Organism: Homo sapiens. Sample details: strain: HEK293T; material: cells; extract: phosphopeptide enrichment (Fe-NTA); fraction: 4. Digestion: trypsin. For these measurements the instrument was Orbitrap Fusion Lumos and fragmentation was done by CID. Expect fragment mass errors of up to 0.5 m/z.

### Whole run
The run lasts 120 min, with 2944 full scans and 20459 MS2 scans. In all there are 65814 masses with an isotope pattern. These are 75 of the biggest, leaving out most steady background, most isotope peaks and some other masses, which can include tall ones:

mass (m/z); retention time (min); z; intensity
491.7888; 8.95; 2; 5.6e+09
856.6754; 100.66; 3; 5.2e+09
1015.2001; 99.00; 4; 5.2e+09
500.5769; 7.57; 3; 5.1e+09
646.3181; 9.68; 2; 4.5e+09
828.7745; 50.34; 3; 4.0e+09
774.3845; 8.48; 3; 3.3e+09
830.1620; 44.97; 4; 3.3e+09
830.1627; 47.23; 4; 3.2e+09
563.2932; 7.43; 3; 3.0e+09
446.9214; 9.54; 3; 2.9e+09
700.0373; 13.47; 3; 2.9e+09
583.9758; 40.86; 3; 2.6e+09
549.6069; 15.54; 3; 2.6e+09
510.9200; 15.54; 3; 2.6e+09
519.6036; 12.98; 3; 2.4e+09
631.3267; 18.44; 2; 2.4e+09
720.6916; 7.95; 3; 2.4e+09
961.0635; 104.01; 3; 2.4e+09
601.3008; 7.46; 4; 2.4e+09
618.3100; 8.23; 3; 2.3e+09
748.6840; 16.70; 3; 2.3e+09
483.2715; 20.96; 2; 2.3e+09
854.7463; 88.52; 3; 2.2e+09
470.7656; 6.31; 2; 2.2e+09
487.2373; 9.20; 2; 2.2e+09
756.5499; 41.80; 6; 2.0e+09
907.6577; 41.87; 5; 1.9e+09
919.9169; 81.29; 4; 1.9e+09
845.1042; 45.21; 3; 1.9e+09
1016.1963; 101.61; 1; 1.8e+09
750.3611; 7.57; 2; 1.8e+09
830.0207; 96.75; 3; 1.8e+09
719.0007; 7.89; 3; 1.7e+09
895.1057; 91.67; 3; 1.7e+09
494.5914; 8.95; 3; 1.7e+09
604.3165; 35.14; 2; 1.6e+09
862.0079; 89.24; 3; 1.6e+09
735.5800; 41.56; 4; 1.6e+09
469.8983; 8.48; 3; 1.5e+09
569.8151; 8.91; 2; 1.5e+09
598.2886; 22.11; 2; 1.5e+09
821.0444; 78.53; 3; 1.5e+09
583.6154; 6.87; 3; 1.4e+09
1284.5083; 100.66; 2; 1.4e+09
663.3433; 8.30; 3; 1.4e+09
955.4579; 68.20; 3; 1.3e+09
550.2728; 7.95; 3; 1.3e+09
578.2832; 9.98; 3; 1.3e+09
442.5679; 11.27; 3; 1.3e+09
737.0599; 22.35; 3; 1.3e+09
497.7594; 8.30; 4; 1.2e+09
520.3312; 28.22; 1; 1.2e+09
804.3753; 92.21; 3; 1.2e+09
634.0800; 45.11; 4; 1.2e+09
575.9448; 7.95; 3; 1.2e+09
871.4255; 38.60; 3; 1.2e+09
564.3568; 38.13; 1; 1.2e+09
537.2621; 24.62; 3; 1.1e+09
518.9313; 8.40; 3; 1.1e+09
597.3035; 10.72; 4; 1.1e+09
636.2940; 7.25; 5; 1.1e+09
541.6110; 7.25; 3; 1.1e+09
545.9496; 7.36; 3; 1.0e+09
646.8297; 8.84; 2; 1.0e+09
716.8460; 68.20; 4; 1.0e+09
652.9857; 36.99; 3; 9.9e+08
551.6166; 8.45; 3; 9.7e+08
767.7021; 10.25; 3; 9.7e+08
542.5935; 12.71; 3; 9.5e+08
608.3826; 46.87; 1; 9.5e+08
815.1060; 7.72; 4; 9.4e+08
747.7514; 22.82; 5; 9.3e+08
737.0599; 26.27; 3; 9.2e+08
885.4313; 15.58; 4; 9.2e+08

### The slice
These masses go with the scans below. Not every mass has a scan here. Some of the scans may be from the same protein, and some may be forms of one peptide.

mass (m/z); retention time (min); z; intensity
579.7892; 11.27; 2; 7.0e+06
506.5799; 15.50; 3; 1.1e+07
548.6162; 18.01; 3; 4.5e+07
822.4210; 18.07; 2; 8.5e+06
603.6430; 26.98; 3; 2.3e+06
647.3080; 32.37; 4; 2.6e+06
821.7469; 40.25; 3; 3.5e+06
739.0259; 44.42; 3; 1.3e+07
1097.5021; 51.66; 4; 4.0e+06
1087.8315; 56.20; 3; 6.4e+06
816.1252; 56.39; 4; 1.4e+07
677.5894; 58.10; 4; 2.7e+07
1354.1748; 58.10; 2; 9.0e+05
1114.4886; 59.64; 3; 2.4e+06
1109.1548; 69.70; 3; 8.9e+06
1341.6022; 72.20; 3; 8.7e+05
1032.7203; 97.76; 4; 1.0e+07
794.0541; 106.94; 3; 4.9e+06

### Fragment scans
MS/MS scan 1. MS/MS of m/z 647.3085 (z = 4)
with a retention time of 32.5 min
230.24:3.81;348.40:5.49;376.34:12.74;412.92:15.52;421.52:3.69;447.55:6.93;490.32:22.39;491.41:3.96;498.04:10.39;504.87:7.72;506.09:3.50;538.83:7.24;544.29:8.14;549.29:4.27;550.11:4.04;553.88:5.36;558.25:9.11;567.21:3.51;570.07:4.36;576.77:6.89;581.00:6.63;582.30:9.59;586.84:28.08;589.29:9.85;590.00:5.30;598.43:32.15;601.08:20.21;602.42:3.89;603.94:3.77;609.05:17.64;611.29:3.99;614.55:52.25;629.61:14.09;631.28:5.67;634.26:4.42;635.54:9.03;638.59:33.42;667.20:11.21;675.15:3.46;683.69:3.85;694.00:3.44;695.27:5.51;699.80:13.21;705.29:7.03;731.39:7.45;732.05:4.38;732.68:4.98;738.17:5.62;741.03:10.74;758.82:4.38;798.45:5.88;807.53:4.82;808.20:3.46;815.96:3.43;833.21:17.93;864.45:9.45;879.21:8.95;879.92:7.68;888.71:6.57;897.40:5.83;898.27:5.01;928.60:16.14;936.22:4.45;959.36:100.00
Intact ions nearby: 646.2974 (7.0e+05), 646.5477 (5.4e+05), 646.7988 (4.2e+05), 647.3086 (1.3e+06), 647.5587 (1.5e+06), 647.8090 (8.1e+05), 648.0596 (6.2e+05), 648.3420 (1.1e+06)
ID: unassigned

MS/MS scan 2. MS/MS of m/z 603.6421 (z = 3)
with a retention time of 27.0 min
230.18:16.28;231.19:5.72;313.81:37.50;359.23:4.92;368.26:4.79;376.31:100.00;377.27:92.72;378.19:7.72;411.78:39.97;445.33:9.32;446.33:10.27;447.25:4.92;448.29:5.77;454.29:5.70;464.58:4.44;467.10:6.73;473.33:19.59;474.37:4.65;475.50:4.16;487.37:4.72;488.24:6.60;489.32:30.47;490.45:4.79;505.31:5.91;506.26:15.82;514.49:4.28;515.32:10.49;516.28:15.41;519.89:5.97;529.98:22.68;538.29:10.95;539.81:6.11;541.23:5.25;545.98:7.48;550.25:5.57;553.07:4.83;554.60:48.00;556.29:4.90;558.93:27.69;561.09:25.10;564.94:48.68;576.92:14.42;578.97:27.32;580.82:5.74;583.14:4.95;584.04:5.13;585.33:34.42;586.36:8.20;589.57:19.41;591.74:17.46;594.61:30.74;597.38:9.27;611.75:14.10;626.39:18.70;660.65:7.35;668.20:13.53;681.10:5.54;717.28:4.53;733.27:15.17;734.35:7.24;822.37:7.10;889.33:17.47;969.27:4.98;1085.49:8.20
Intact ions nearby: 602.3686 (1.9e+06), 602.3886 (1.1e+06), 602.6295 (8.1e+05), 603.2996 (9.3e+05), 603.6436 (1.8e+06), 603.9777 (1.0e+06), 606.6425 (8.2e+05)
ID: [TMT6plex]-ESSGT[Phospho]SEPVHLK[TMT6plex] (weak, 60%) / [TMT6plex]-ESS[Phospho]GTSEPVHLK[TMT6plex] (very weak, 25%) / [TMT6plex]-ESSGTS[Phospho]EPVHLK[TMT6plex] (very weak, 10%) / [TMT6plex]-ES[Phospho]SGTSEPVHLK[TMT6plex] (very weak, 5%)
Marked peaks (top candidate): 313.81 (y3^2); 376.31 (y1); 411.78 (y5^2); 445.33 (b7-H3PO4^2); 446.33 (b2); 489.32 (y2); 490.45 (y2 isotope); 505.31 (a3); 515.32 (b3-H2O); 519.89 (y7^2); 611.75 (b10-H3PO4^2); 626.39 (y3); 668.20 (b11-H3PO4^2); 822.37 (y5); 889.33 (b7-H3PO4); 1085.49 (b9-H3PO4)

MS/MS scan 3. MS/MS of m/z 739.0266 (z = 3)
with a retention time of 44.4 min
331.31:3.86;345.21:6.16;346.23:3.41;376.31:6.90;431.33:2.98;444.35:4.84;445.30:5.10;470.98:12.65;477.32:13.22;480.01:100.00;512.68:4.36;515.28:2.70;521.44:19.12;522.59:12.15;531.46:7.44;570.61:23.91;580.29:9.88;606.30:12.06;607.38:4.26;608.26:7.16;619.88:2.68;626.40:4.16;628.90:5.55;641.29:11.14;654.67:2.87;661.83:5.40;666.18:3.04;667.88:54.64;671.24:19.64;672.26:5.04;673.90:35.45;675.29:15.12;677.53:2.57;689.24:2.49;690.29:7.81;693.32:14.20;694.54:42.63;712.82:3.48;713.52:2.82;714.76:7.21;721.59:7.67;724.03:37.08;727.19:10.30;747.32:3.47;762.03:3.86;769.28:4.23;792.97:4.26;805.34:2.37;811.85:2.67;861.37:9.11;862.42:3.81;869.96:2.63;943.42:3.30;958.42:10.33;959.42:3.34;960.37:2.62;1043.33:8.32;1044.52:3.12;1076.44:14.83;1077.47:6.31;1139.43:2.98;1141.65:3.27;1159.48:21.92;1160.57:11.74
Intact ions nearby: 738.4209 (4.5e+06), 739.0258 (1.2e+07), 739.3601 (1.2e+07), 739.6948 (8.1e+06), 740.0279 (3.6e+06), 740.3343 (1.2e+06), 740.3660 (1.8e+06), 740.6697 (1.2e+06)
ID: [TMT6plex]-TPSSS[Phospho]PPIT[Phospho]PPASETK[TMT6plex] (weak, 50%) / [TMT6plex]-TPSS[Phospho]SPPIT[Phospho]PPASETK[TMT6plex] (very weak, 30%) / [TMT6plex]-TPS[Phospho]SSPPIT[Phospho]PPASETK[TMT6plex] (very weak, 10%)
Marked peaks (top candidate): 376.31 (y1); 477.32 (y2); 480.01 (y7^2); 515.28 (b3); 521.44 (y8-H3PO4^2); 570.61 (y8^2); 580.29 (b9-H3PO4^2); 606.30 (y3); 607.38 (y3 isotope); 626.40 (y10-H3PO4^2); 628.90 (b10-H3PO4^2); 671.24 (b5-H3PO4); 672.26 (b5-H3PO4 isotope); 675.29 (y10^2 or y4-H2O); 693.32 (y4); 712.82 (b12-H3PO4^2); 724.03 (y11^2); 747.32 (y5-NH3); 769.28 (b5); 805.34 (b13^2); 861.37 (y6); 862.42 (y6 isotope); 869.96 (b14^2); 958.42 (y7); 959.42 (y7 isotope); 1076.44 (b8); 1077.47 (b8 isotope); 1139.43 (y8); 1159.48 (b9-H3PO4); 1160.57 (b9-H3PO4 isotope)

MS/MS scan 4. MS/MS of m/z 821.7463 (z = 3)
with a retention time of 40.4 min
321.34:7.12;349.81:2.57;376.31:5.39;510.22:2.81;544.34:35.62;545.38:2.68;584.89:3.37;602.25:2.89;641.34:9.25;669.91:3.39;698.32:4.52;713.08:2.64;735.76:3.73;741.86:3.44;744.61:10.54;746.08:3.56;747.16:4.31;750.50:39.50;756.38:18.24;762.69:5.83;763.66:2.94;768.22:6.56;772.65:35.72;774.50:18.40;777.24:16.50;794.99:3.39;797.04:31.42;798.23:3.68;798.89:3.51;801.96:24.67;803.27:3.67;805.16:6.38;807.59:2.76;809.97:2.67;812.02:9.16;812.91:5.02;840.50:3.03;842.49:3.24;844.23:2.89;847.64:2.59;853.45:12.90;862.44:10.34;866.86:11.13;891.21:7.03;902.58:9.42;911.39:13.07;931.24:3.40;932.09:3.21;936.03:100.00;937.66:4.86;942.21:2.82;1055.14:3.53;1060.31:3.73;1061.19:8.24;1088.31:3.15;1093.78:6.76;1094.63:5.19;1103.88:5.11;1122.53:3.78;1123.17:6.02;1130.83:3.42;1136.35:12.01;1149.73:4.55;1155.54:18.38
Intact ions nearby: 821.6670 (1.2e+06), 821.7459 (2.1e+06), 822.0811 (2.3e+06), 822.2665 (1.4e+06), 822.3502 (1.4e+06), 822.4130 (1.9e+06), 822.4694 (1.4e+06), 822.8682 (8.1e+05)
ID: [TMT6plex]-ESRPGLVTVTS[Phospho]SQST[Phospho]PAK[TMT6plex] (weak, 40%) / [TMT6plex]-ESRPGLVTVT[Phospho]SSQST[Phospho]PAK[TMT6plex] (very weak, 25%) / [TMT6plex]-ESRPGLVTVTSS[Phospho]QST[Phospho]PAK[TMT6plex] (very weak, 10%) / [TMT6plex]-ESRPGLVT[Phospho]VTSSQST[Phospho]PAK[TMT6plex] (very weak, 5%)
Marked peaks (top candidate): 376.31 (y1); 544.34 (y3); 545.38 (y3 isotope); 584.89 (b9^2); 602.25 (b3); 756.38 (b5); 777.24 (b13-H3PO4^2); 842.49 (y6-H3PO4); 911.39 (b15-H3PO4^2)

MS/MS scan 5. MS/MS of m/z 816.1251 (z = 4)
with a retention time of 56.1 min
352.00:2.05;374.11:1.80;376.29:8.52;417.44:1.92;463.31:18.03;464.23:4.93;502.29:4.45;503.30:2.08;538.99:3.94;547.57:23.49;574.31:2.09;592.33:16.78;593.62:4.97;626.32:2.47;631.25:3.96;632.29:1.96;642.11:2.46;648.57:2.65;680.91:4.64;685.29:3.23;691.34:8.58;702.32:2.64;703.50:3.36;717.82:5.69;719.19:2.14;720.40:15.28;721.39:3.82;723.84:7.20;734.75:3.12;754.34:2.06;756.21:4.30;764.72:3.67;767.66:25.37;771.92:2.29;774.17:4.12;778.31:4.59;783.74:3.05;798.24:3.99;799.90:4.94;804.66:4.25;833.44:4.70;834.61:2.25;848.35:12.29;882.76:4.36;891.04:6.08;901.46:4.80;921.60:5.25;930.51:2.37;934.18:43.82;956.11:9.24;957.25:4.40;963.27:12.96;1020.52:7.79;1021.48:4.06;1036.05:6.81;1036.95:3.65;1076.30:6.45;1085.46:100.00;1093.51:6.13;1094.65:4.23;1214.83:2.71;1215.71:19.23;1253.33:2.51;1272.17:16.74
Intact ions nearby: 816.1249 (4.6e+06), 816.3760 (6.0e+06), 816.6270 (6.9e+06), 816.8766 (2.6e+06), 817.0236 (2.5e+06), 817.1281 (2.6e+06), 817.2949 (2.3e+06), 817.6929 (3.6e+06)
ID: [TMT6plex]-LPQQDHTTTTDS[Phospho]EM[Oxidation]EEPYLQESK[TMT6plex] (weak, 45%) / [TMT6plex]-LPQQDHTTTT[Phospho]DSEM[Oxidation]EEPYLQESK[TMT6plex] (very weak, 25%) / [TMT6plex]-LPQQDHTTT[Phospho]TDSEM[Oxidation]EEPYLQESK[TMT6plex] (very weak, 10%) / [TMT6plex]-LPQQDHTT[Phospho]TTDSEM[Oxidation]EEPYLQESK[TMT6plex] (very weak, 10%)
Marked peaks (top candidate): 376.29 (y1); 463.31 (y2); 464.23 (y2 isotope); 547.57 (y7^2); 574.31 (y3-H2O); 592.33 (y3); 626.32 (b9^2); 720.40 (y4); 721.39 (y4 isotope); 930.51 (b6-H2O); 956.11 (b14^2); 1020.52 (b15^2); 1036.05 (b16-H3PO4^2); 1093.51 (y7); 1094.65 (y7 isotope)

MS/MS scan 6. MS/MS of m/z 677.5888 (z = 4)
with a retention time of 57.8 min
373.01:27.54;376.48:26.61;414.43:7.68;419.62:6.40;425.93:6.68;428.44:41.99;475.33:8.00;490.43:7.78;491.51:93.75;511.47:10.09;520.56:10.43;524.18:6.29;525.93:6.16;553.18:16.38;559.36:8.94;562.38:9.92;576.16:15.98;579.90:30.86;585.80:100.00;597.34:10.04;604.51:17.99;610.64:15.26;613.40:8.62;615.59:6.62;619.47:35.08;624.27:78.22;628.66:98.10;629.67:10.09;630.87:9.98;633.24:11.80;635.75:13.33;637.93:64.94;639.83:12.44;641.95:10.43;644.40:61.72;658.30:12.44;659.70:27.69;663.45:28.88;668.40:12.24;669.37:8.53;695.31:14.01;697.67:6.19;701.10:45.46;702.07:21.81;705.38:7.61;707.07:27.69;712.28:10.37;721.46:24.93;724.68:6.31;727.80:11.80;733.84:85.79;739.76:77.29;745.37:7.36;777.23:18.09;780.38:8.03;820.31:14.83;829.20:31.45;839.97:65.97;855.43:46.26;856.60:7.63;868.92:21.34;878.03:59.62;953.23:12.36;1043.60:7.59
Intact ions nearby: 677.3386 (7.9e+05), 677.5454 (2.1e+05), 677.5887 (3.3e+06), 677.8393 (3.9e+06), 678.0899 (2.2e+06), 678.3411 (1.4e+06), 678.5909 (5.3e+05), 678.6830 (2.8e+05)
ID: [TMT6plex]-VETVS[Phospho]QPSES[Phospho]PK[TMT6plex]DTIDK[TMT6plex] (moderate, 80%) / [TMT6plex]-VETVSQPS[Phospho]ES[Phospho]PK[TMT6plex]DTIDK[TMT6plex] (very weak, 10%)
Marked peaks (top candidate): 491.51 (y2); 520.56 (b8-H3PO4^2); 559.36 (b3); 585.80 (y11^3); 604.51 (y3); 628.66 (y12^3); 637.93 (y7^2); 658.30 (b4); 668.40 (b10-H3PO4^2); 705.38 (y4); 721.46 (y8^2); 820.31 (y5); 829.20 (y11-H3PO4^2 or y10^2); 855.43 (b6-H3PO4); 856.60 (b6-H3PO4 isotope); 878.03 (y11^2); 953.23 (b13-H3PO4^2 or b6); 1043.60 (b14-H2O^2)

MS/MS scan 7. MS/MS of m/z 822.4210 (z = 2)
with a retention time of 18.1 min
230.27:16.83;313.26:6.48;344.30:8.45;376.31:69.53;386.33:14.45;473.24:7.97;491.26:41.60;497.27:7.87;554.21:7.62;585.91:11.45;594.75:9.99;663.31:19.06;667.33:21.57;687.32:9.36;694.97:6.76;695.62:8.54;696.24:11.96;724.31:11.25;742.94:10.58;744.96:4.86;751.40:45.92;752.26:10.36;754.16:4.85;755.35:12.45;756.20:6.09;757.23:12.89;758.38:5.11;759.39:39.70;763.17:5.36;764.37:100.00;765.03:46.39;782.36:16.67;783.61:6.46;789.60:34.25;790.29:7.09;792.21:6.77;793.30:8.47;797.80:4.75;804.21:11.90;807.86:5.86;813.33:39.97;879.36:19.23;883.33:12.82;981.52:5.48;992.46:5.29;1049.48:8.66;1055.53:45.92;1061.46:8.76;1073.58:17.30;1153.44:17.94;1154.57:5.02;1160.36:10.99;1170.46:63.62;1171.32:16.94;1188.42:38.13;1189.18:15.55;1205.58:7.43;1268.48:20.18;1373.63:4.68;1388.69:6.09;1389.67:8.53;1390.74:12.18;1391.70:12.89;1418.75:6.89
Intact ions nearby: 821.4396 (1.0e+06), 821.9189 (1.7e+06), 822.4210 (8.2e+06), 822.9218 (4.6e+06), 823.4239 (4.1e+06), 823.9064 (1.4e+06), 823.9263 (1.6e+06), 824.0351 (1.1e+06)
ID: [TMT6plex]-RVS[Phospho]ISEGDDK[TMT6plex] (very strong, 98%)
Marked peaks: 376.31 (y1); 386.33 (b1); 473.24 (y2-H2O); 491.26 (y2); 554.21 (b3-H3PO4); 585.91 (b9-H3PO4^2); 663.31 (y4); 667.33 (b4-H3PO4); 792.21 (y5); 813.33 (parent-H2O^2); 879.36 (y6); 883.33 (b6-H3PO4); 981.52 (b6); 992.46 (y7); 1055.53 (b8-H3PO4); 1061.46 (y8-H3PO4); 1153.44 (b8); 1154.57 (b8 isotope); 1160.36 (y9-H3PO4); 1170.46 (b9-H3PO4); 1171.32 (b9-H3PO4 isotope); 1268.48 (b9)

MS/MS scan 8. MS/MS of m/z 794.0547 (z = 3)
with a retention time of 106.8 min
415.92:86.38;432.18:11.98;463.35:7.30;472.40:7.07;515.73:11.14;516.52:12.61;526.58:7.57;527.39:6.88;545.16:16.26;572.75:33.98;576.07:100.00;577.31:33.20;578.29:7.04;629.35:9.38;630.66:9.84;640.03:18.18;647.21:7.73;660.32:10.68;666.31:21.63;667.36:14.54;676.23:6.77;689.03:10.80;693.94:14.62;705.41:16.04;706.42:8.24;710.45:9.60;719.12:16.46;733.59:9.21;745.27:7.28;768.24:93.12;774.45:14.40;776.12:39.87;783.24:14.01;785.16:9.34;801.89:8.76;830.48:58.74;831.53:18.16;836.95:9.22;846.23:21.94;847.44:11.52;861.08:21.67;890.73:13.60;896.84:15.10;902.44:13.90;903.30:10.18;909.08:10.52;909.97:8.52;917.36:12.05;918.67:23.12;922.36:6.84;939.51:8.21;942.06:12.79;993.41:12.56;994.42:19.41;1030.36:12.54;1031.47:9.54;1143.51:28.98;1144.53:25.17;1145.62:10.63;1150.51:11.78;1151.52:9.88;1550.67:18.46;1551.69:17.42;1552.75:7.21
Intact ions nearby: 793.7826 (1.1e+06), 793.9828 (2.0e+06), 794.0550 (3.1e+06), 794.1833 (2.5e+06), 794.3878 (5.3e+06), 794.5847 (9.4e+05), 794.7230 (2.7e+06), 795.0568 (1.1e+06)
ID: [Acetyl]-MEELDGEPTVT[Phospho]LIPGVNSK[TMT6plex] (moderate, 80%) / [Acetyl]-MEELDGEPT[Phospho]VTLIPGVNSK[TMT6plex] (very weak, 20%)
Marked peaks (top candidate): 415.92 (y6^2); 432.18 (b3); 463.35 (y2); 545.16 (b4); 572.75 (b10^2); 577.31 (y3); 578.29 (y3 isotope); 676.23 (y4); 710.45 (b12-H2O^2 or y11-H2O^2); 768.24 (y12^2); 776.12 (b13^2); 830.48 (y6); 831.53 (y6 isotope); 846.23 (b7); 861.08 (y14^2); 902.44 (b16^2); 918.67 (y15^2); 1143.51 (b10); 1144.53 (b10 isotope); 1550.67 (b13); 1551.69 (b13 isotope)

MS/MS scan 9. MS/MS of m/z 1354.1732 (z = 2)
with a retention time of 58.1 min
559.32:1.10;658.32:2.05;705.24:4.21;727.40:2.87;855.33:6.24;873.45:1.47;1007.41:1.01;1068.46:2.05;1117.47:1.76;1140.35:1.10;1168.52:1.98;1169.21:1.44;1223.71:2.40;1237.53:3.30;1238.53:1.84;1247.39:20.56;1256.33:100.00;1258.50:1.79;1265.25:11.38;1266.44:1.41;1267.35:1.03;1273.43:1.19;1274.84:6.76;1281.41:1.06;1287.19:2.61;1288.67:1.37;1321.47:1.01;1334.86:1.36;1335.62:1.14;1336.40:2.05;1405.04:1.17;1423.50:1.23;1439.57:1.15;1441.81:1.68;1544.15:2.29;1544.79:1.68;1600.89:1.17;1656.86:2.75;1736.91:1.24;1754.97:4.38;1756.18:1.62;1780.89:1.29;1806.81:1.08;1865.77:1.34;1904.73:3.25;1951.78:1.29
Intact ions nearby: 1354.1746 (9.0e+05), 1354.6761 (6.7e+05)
ID: [TMT6plex]-VETVS[Phospho]QPSES[Phospho]PK[TMT6plex]DTIDK[TMT6plex] (moderate, 75%) / [TMT6plex]-VETVSQPS[Phospho]ES[Phospho]PK[TMT6plex]DTIDK[TMT6plex] (very weak, 20%)
Marked peaks (top candidate): 658.32 (b4); 727.40 (b5-H3PO4); 855.33 (b6-H3PO4); 1274.84 (y7); 1335.62 (b10-H3PO4); 1656.86 (y11-H3PO4); 1754.97 (y11)

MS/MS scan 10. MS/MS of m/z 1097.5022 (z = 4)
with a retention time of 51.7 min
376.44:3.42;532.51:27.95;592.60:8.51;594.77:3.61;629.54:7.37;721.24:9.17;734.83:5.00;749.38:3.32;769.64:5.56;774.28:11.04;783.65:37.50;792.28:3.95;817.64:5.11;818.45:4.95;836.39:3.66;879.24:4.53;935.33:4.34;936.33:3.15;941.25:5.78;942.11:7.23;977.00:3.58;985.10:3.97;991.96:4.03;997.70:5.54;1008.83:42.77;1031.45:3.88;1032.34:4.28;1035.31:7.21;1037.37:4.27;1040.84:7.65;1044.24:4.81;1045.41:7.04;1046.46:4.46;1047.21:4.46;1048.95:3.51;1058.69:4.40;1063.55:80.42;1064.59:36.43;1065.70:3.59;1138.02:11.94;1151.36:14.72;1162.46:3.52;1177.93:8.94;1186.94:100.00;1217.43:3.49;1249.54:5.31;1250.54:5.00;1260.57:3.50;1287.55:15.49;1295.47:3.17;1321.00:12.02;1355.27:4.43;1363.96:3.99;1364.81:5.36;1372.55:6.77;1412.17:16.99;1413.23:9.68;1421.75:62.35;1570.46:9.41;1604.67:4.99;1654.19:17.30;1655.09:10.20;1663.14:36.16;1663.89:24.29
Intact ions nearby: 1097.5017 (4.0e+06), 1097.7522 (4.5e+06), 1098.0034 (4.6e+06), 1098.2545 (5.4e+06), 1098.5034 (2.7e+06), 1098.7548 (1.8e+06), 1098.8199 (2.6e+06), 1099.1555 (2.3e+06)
ID: [TMT6plex]-AETASQSQRS[Phospho]PISDNSGC[Carbamidomethyl]DAPGNSNPSLSVPSSAESEK[TMT6plex] (moderate, 75%) / [TMT6plex]-AETASQSQRSPIS[Phospho]DNSGC[Carbamidomethyl]DAPGNSNPSLSVPSSAESEK[TMT6plex] (very weak, 10%) / [TMT6plex]-AETASQSQRSPISDNS[Phospho]GC[Carbamidomethyl]DAPGNSNPSLSVPSSAESEK[TMT6plex] (very weak, 5%)
Marked peaks (top candidate): 376.44 (y1); 532.51 (y8^2); 592.60 (y3); 594.77 (b9^2); 629.54 (b10-H3PO4^2); 721.24 (y4); 783.65 (b12^2); 792.28 (y5); 985.10 (b16^2); 1008.83 (y18^2); 1032.34 (b8); 1063.55 (y8); 1064.59 (y8 isotope); 1151.36 (b19^2); 1177.93 (b20-H2O^2 or b20-NH3^2); 1186.94 (b20^2); 1249.54 (y10); 1250.54 (y10 isotope); 1287.55 (y36-H3PO4^3); 1321.00 (b23^2); 1654.19 (b30-NH3^2 or b30-H2O^2); 1663.14 (b30^2)

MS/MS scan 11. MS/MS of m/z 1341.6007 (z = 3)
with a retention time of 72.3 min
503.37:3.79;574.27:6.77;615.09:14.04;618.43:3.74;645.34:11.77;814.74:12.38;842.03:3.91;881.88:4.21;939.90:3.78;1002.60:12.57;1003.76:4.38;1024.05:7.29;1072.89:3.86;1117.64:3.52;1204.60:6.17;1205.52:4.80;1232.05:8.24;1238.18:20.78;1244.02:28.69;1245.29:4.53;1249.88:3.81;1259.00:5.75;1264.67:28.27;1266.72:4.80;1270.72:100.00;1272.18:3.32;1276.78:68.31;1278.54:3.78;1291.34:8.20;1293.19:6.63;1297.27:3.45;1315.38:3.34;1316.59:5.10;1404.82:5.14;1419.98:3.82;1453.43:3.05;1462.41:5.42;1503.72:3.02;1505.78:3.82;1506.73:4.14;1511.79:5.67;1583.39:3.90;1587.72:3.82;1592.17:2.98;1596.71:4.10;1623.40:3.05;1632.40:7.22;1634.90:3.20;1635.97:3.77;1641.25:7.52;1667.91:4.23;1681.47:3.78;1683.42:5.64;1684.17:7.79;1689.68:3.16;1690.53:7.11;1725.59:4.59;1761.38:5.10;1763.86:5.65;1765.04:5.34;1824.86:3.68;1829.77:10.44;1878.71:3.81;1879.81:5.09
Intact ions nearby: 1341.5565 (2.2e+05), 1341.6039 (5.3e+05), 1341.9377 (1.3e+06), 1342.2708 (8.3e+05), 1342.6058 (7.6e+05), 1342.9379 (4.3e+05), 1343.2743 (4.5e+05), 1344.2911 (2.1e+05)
ID: [TMT6plex]-SSVAAPEK[TMT6plex]S[Phospho]S[Phospho]S[Phospho]NDSVDEETAESDTSPVLEK[TMT6plex] (weak, 50%) / [TMT6plex]-SSVAAPEK[TMT6plex]SS[Phospho]S[Phospho]NDS[Phospho]VDEETAESDTSPVLEK[TMT6plex] (very weak, 15%) / [TMT6plex]-SSVAAPEK[TMT6plex]S[Phospho]S[Phospho]SNDS[Phospho]VDEETAESDTSPVLEK[TMT6plex] (very weak, 15%) / [TMT6plex]-SSVAAPEK[TMT6plex]S[Phospho]SS[Phospho]NDS[Phospho]VDEETAESDTSPVLEK[TMT6plex] (very weak, 10%)
Marked peaks (top candidate): 503.37 (b3); 574.27 (b4); 615.09 (b8^2); 618.43 (y3); 645.34 (b5); 939.90 (y15^2); 1002.60 (y7); 1003.76 (y7 isotope); 1072.89 (b15^2); 1117.64 (y8); 1204.60 (y9); 1205.52 (y9 isotope); 1505.78 (y12); 1506.73 (y12 isotope); 1592.17 (y24-H3PO4^2); 1634.90 (y13); 1635.97 (y13 isotope); 1689.68 (y25^2); 1763.86 (y14); 1765.04 (y14 isotope)

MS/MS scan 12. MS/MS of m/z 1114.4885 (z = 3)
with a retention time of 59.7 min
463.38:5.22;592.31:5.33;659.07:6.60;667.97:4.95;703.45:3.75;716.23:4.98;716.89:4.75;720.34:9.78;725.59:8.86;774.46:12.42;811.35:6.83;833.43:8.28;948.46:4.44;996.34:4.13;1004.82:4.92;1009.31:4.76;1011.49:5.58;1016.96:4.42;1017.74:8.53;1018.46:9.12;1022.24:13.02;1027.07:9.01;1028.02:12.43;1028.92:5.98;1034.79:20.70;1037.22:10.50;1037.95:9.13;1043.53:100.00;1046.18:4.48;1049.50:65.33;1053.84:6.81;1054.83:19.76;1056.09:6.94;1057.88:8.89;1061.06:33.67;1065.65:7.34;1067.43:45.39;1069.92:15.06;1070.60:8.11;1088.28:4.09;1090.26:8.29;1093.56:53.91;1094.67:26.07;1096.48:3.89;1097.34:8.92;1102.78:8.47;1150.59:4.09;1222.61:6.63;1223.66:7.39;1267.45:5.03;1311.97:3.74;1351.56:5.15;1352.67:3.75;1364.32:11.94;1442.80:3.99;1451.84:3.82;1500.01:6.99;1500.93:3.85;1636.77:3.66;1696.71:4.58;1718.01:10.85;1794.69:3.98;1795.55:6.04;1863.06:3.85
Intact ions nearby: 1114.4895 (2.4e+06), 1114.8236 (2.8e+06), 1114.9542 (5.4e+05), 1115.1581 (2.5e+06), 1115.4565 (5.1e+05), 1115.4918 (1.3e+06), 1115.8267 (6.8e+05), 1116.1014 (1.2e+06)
ID: [TMT6plex]-LPQQDHTTT[Phospho]TDS[Phospho]EM[Oxidation]EEPYLQESK[TMT6plex] (weak, 50%) / [TMT6plex]-LPQQDHTTTT[Phospho]DS[Phospho]EM[Oxidation]EEPYLQESK[TMT6plex] (very weak, 30%) / [TMT6plex]-LPQQDHT[Phospho]TTTDS[Phospho]EM[Oxidation]EEPYLQESK[TMT6plex] (very weak, 10%) / [TMT6plex]-LPQQDHTT[Phospho]TTDS[Phospho]EM[Oxidation]EEPYLQESK[TMT6plex] (very weak, 10%)
Marked peaks (top candidate): 463.38 (y2); 592.31 (y3); 667.97 (b10-H3PO4^2); 703.45 (y4-NH3); 716.89 (b10^2); 720.34 (y4); 725.59 (b11-H3PO4^2); 774.46 (b11^2); 811.35 (b5); 833.43 (y5); 948.46 (b6); 1011.49 (b15-H3PO4^2); 1049.50 (b7); 1093.56 (y7); 1094.67 (y7 isotope); 1096.48 (y15^2); 1150.59 (b8); 1222.61 (y8); 1351.56 (y9); 1352.67 (y9 isotope); 1451.84 (y21^2); 1500.01 (y22^2); 1794.69 (y12)

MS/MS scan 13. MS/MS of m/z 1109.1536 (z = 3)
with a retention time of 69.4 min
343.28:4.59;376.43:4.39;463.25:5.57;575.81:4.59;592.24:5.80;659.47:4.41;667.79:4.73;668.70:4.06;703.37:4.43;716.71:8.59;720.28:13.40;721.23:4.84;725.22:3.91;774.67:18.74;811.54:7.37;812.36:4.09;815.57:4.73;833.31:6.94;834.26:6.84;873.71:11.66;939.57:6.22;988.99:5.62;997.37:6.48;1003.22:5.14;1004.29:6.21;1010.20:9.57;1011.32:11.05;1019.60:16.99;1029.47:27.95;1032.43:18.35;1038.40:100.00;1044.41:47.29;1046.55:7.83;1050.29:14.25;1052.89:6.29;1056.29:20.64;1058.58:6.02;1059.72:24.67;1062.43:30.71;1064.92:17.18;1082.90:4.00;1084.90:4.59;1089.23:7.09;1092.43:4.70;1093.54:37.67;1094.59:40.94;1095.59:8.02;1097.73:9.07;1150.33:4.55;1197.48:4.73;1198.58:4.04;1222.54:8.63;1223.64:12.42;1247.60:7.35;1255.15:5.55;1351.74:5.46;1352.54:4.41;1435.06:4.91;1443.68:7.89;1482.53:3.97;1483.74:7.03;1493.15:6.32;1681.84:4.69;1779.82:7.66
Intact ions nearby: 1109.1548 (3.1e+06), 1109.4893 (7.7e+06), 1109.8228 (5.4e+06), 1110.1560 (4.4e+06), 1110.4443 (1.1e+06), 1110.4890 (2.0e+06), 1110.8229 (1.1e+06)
ID: [TMT6plex]-LPQQDHTTTT[Phospho]DS[Phospho]EMEEPYLQESK[TMT6plex] (weak, 50%) / [TMT6plex]-LPQQDHTTT[Phospho]TDS[Phospho]EMEEPYLQESK[TMT6plex] (very weak, 25%) / [TMT6plex]-LPQQDHT[Phospho]TTTDS[Phospho]EMEEPYLQESK[TMT6plex] (very weak, 10%) / [TMT6plex]-LPQQDHTT[Phospho]TTDS[Phospho]EMEEPYLQESK[TMT6plex] (very weak, 10%)
Marked peaks (top candidate): 343.28 (b1); 463.25 (y2); 575.81 (b8^2); 592.24 (y3); 667.79 (b10-H3PO4^2); 703.37 (y4-NH3); 716.71 (b10^2); 720.28 (y4); 721.23 (y4 isotope); 725.22 (b11-H3PO4^2); 774.67 (b11^2); 811.54 (b5); 812.36 (b5 isotope); 873.71 (b13-H3PO4^2); 1003.22 (b15-H3PO4^2); 1032.43 (b7-NH3); 1038.40 (y14^2); 1093.54 (y7); 1150.33 (b8); 1222.54 (y8); 1223.64 (a9); 1351.74 (y9); 1482.53 (y10)

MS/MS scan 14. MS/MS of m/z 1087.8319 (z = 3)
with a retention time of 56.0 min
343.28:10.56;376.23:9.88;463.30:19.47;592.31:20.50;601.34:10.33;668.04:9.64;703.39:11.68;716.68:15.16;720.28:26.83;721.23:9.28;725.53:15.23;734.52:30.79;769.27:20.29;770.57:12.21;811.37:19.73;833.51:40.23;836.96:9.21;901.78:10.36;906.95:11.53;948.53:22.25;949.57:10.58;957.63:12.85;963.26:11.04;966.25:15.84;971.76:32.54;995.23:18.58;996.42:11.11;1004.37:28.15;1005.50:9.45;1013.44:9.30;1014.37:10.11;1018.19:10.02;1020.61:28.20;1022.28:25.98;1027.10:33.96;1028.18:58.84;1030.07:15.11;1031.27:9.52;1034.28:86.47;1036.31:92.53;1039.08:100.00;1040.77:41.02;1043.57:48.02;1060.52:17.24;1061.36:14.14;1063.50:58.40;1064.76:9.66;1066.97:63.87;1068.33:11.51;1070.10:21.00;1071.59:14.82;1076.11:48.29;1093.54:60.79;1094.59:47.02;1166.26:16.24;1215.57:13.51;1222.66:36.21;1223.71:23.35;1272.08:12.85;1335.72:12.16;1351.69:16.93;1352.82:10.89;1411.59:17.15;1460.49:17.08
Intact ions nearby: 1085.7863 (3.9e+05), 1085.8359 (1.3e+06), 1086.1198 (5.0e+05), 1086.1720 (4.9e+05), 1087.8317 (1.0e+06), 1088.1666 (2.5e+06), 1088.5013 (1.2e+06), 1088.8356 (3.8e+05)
ID: [TMT6plex]-LPQQDHTT[Phospho]TTDSEM[Oxidation]EEPYLQESK[TMT6plex] (very weak, 20%) / [TMT6plex]-LPQQDHTTT[Phospho]TDSEM[Oxidation]EEPYLQESK[TMT6plex] (very weak, 20%) / [TMT6plex]-LPQQDHT[Phospho]TTTDSEM[Oxidation]EEPYLQESK[TMT6plex] (very weak, 20%) / [TMT6plex]-LPQQDHTTTT[Phospho]DSEM[Oxidation]EEPYLQESK[TMT6plex] (very weak, 15%)
Marked peaks (top candidate): 343.28 (b1); 376.23 (y1); 463.30 (y2); 592.31 (y3); 668.04 (b10-H3PO4^2); 703.39 (y4-NH3); 720.28 (y4); 721.23 (y4 isotope); 725.53 (b11-H3PO4^2); 811.37 (b5); 833.51 (y5); 948.53 (b6); 949.57 (b6 isotope); 966.25 (y14^2); 971.76 (b15-H3PO4^2); 1020.61 (b15^2); 1036.31 (b16-H3PO4^2); 1076.11 (b16-H2O^2); 1093.54 (y7); 1094.59 (y7 isotope); 1166.26 (b18-H3PO4^2); 1222.66 (y8); 1223.71 (y8 isotope); 1335.72 (b20^2); 1351.69 (y9); 1352.82 (y9 isotope); 1411.59 (y21^2); 1460.49 (y22^2)

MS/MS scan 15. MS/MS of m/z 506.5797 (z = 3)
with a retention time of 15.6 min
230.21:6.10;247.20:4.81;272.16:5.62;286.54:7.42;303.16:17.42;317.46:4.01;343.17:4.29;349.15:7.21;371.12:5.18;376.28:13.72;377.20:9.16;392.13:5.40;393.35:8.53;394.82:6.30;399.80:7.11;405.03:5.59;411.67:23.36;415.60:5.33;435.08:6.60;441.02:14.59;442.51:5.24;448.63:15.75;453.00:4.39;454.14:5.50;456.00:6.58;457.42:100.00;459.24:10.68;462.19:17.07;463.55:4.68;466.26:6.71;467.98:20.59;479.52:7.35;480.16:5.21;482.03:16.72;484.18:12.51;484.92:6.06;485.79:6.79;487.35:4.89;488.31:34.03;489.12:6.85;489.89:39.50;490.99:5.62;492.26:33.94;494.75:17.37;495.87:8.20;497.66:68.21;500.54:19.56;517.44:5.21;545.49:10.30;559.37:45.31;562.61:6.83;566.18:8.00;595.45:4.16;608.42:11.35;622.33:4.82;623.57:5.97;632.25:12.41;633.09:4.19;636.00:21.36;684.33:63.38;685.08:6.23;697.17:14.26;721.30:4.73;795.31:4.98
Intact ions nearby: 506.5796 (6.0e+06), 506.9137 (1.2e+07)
ID: unknown

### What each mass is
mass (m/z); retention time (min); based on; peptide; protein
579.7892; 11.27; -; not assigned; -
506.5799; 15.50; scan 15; not assigned; -
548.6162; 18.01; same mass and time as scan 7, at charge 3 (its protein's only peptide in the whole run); [TMT6plex]-RVS[Phospho]ISEGDDK[TMT6plex]; FBL (rests on one peptide)
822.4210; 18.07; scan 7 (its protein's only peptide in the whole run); [TMT6plex]-RVS[Phospho]ISEGDDK[TMT6plex]; FBL (rests on one peptide)
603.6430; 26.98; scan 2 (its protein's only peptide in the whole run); [TMT6plex]-ESSGT[Phospho]SEPVHLK[TMT6plex] (site uncertain); RASA2 (rests on one peptide)
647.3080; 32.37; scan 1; not assigned; -
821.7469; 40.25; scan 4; [TMT6plex]-ESRPGLVTVTS[Phospho]SQST[Phospho]PAK[TMT6plex] (site uncertain); DTL
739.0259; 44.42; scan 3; [TMT6plex]-TPSSS[Phospho]PPIT[Phospho]PPASETK[TMT6plex] (site uncertain); DTL
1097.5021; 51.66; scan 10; [TMT6plex]-AETASQSQRS[Phospho]PISDNSGC[Carbamidomethyl]DAPGNSNPSLSVPSSAESEK[TMT6plex] (site uncertain); SCAF11
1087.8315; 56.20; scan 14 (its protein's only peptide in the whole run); [TMT6plex]-LPQQDHTT[Phospho]TTDSEM[Oxidation]EEPYLQESK[TMT6plex] (only a guess); PHC2, if the peptide is right (rests on one peptide)
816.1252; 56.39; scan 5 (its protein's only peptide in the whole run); [TMT6plex]-LPQQDHTTTTDS[Phospho]EM[Oxidation]EEPYLQESK[TMT6plex] (site uncertain); PHC2 (rests on one peptide)
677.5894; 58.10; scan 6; [TMT6plex]-VETVS[Phospho]QPSES[Phospho]PK[TMT6plex]DTIDK[TMT6plex] (site uncertain); SCAF11
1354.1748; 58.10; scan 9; [TMT6plex]-VETVS[Phospho]QPSES[Phospho]PK[TMT6plex]DTIDK[TMT6plex] (site uncertain); SCAF11
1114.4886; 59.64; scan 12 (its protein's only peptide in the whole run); [TMT6plex]-LPQQDHTTT[Phospho]TDS[Phospho]EM[Oxidation]EEPYLQESK[TMT6plex] (site uncertain); PHC2 (rests on one peptide)
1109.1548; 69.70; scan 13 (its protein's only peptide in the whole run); [TMT6plex]-LPQQDHTTTT[Phospho]DS[Phospho]EMEEPYLQESK[TMT6plex] (site uncertain); PHC2 (rests on one peptide)
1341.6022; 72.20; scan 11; [TMT6plex]-SSVAAPEK[TMT6plex]S[Phospho]S[Phospho]S[Phospho]NDSVDEETAESDTSPVLEK[TMT6plex] (site uncertain); SCAF11
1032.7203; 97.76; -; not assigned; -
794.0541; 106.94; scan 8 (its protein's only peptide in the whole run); [Acetyl]-MEELDGEPTVT[Phospho]LIPGVNSK[TMT6plex] (site uncertain); NUP85 (rests on one peptide)

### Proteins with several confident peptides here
- Scans 3 and 4: 2 peptides of Denticleless protein homolog (DTL, Q9NZJ0). These scans cover residues 415-432 and 508-523 of its 730 residues.
- Scans 6, 9, 10 and 11: 3 peptides of Protein SCAF11 (SCAF11, Q99590). These scans cover residues 329-366, 392-421 and 767-783 of its 1463 residues.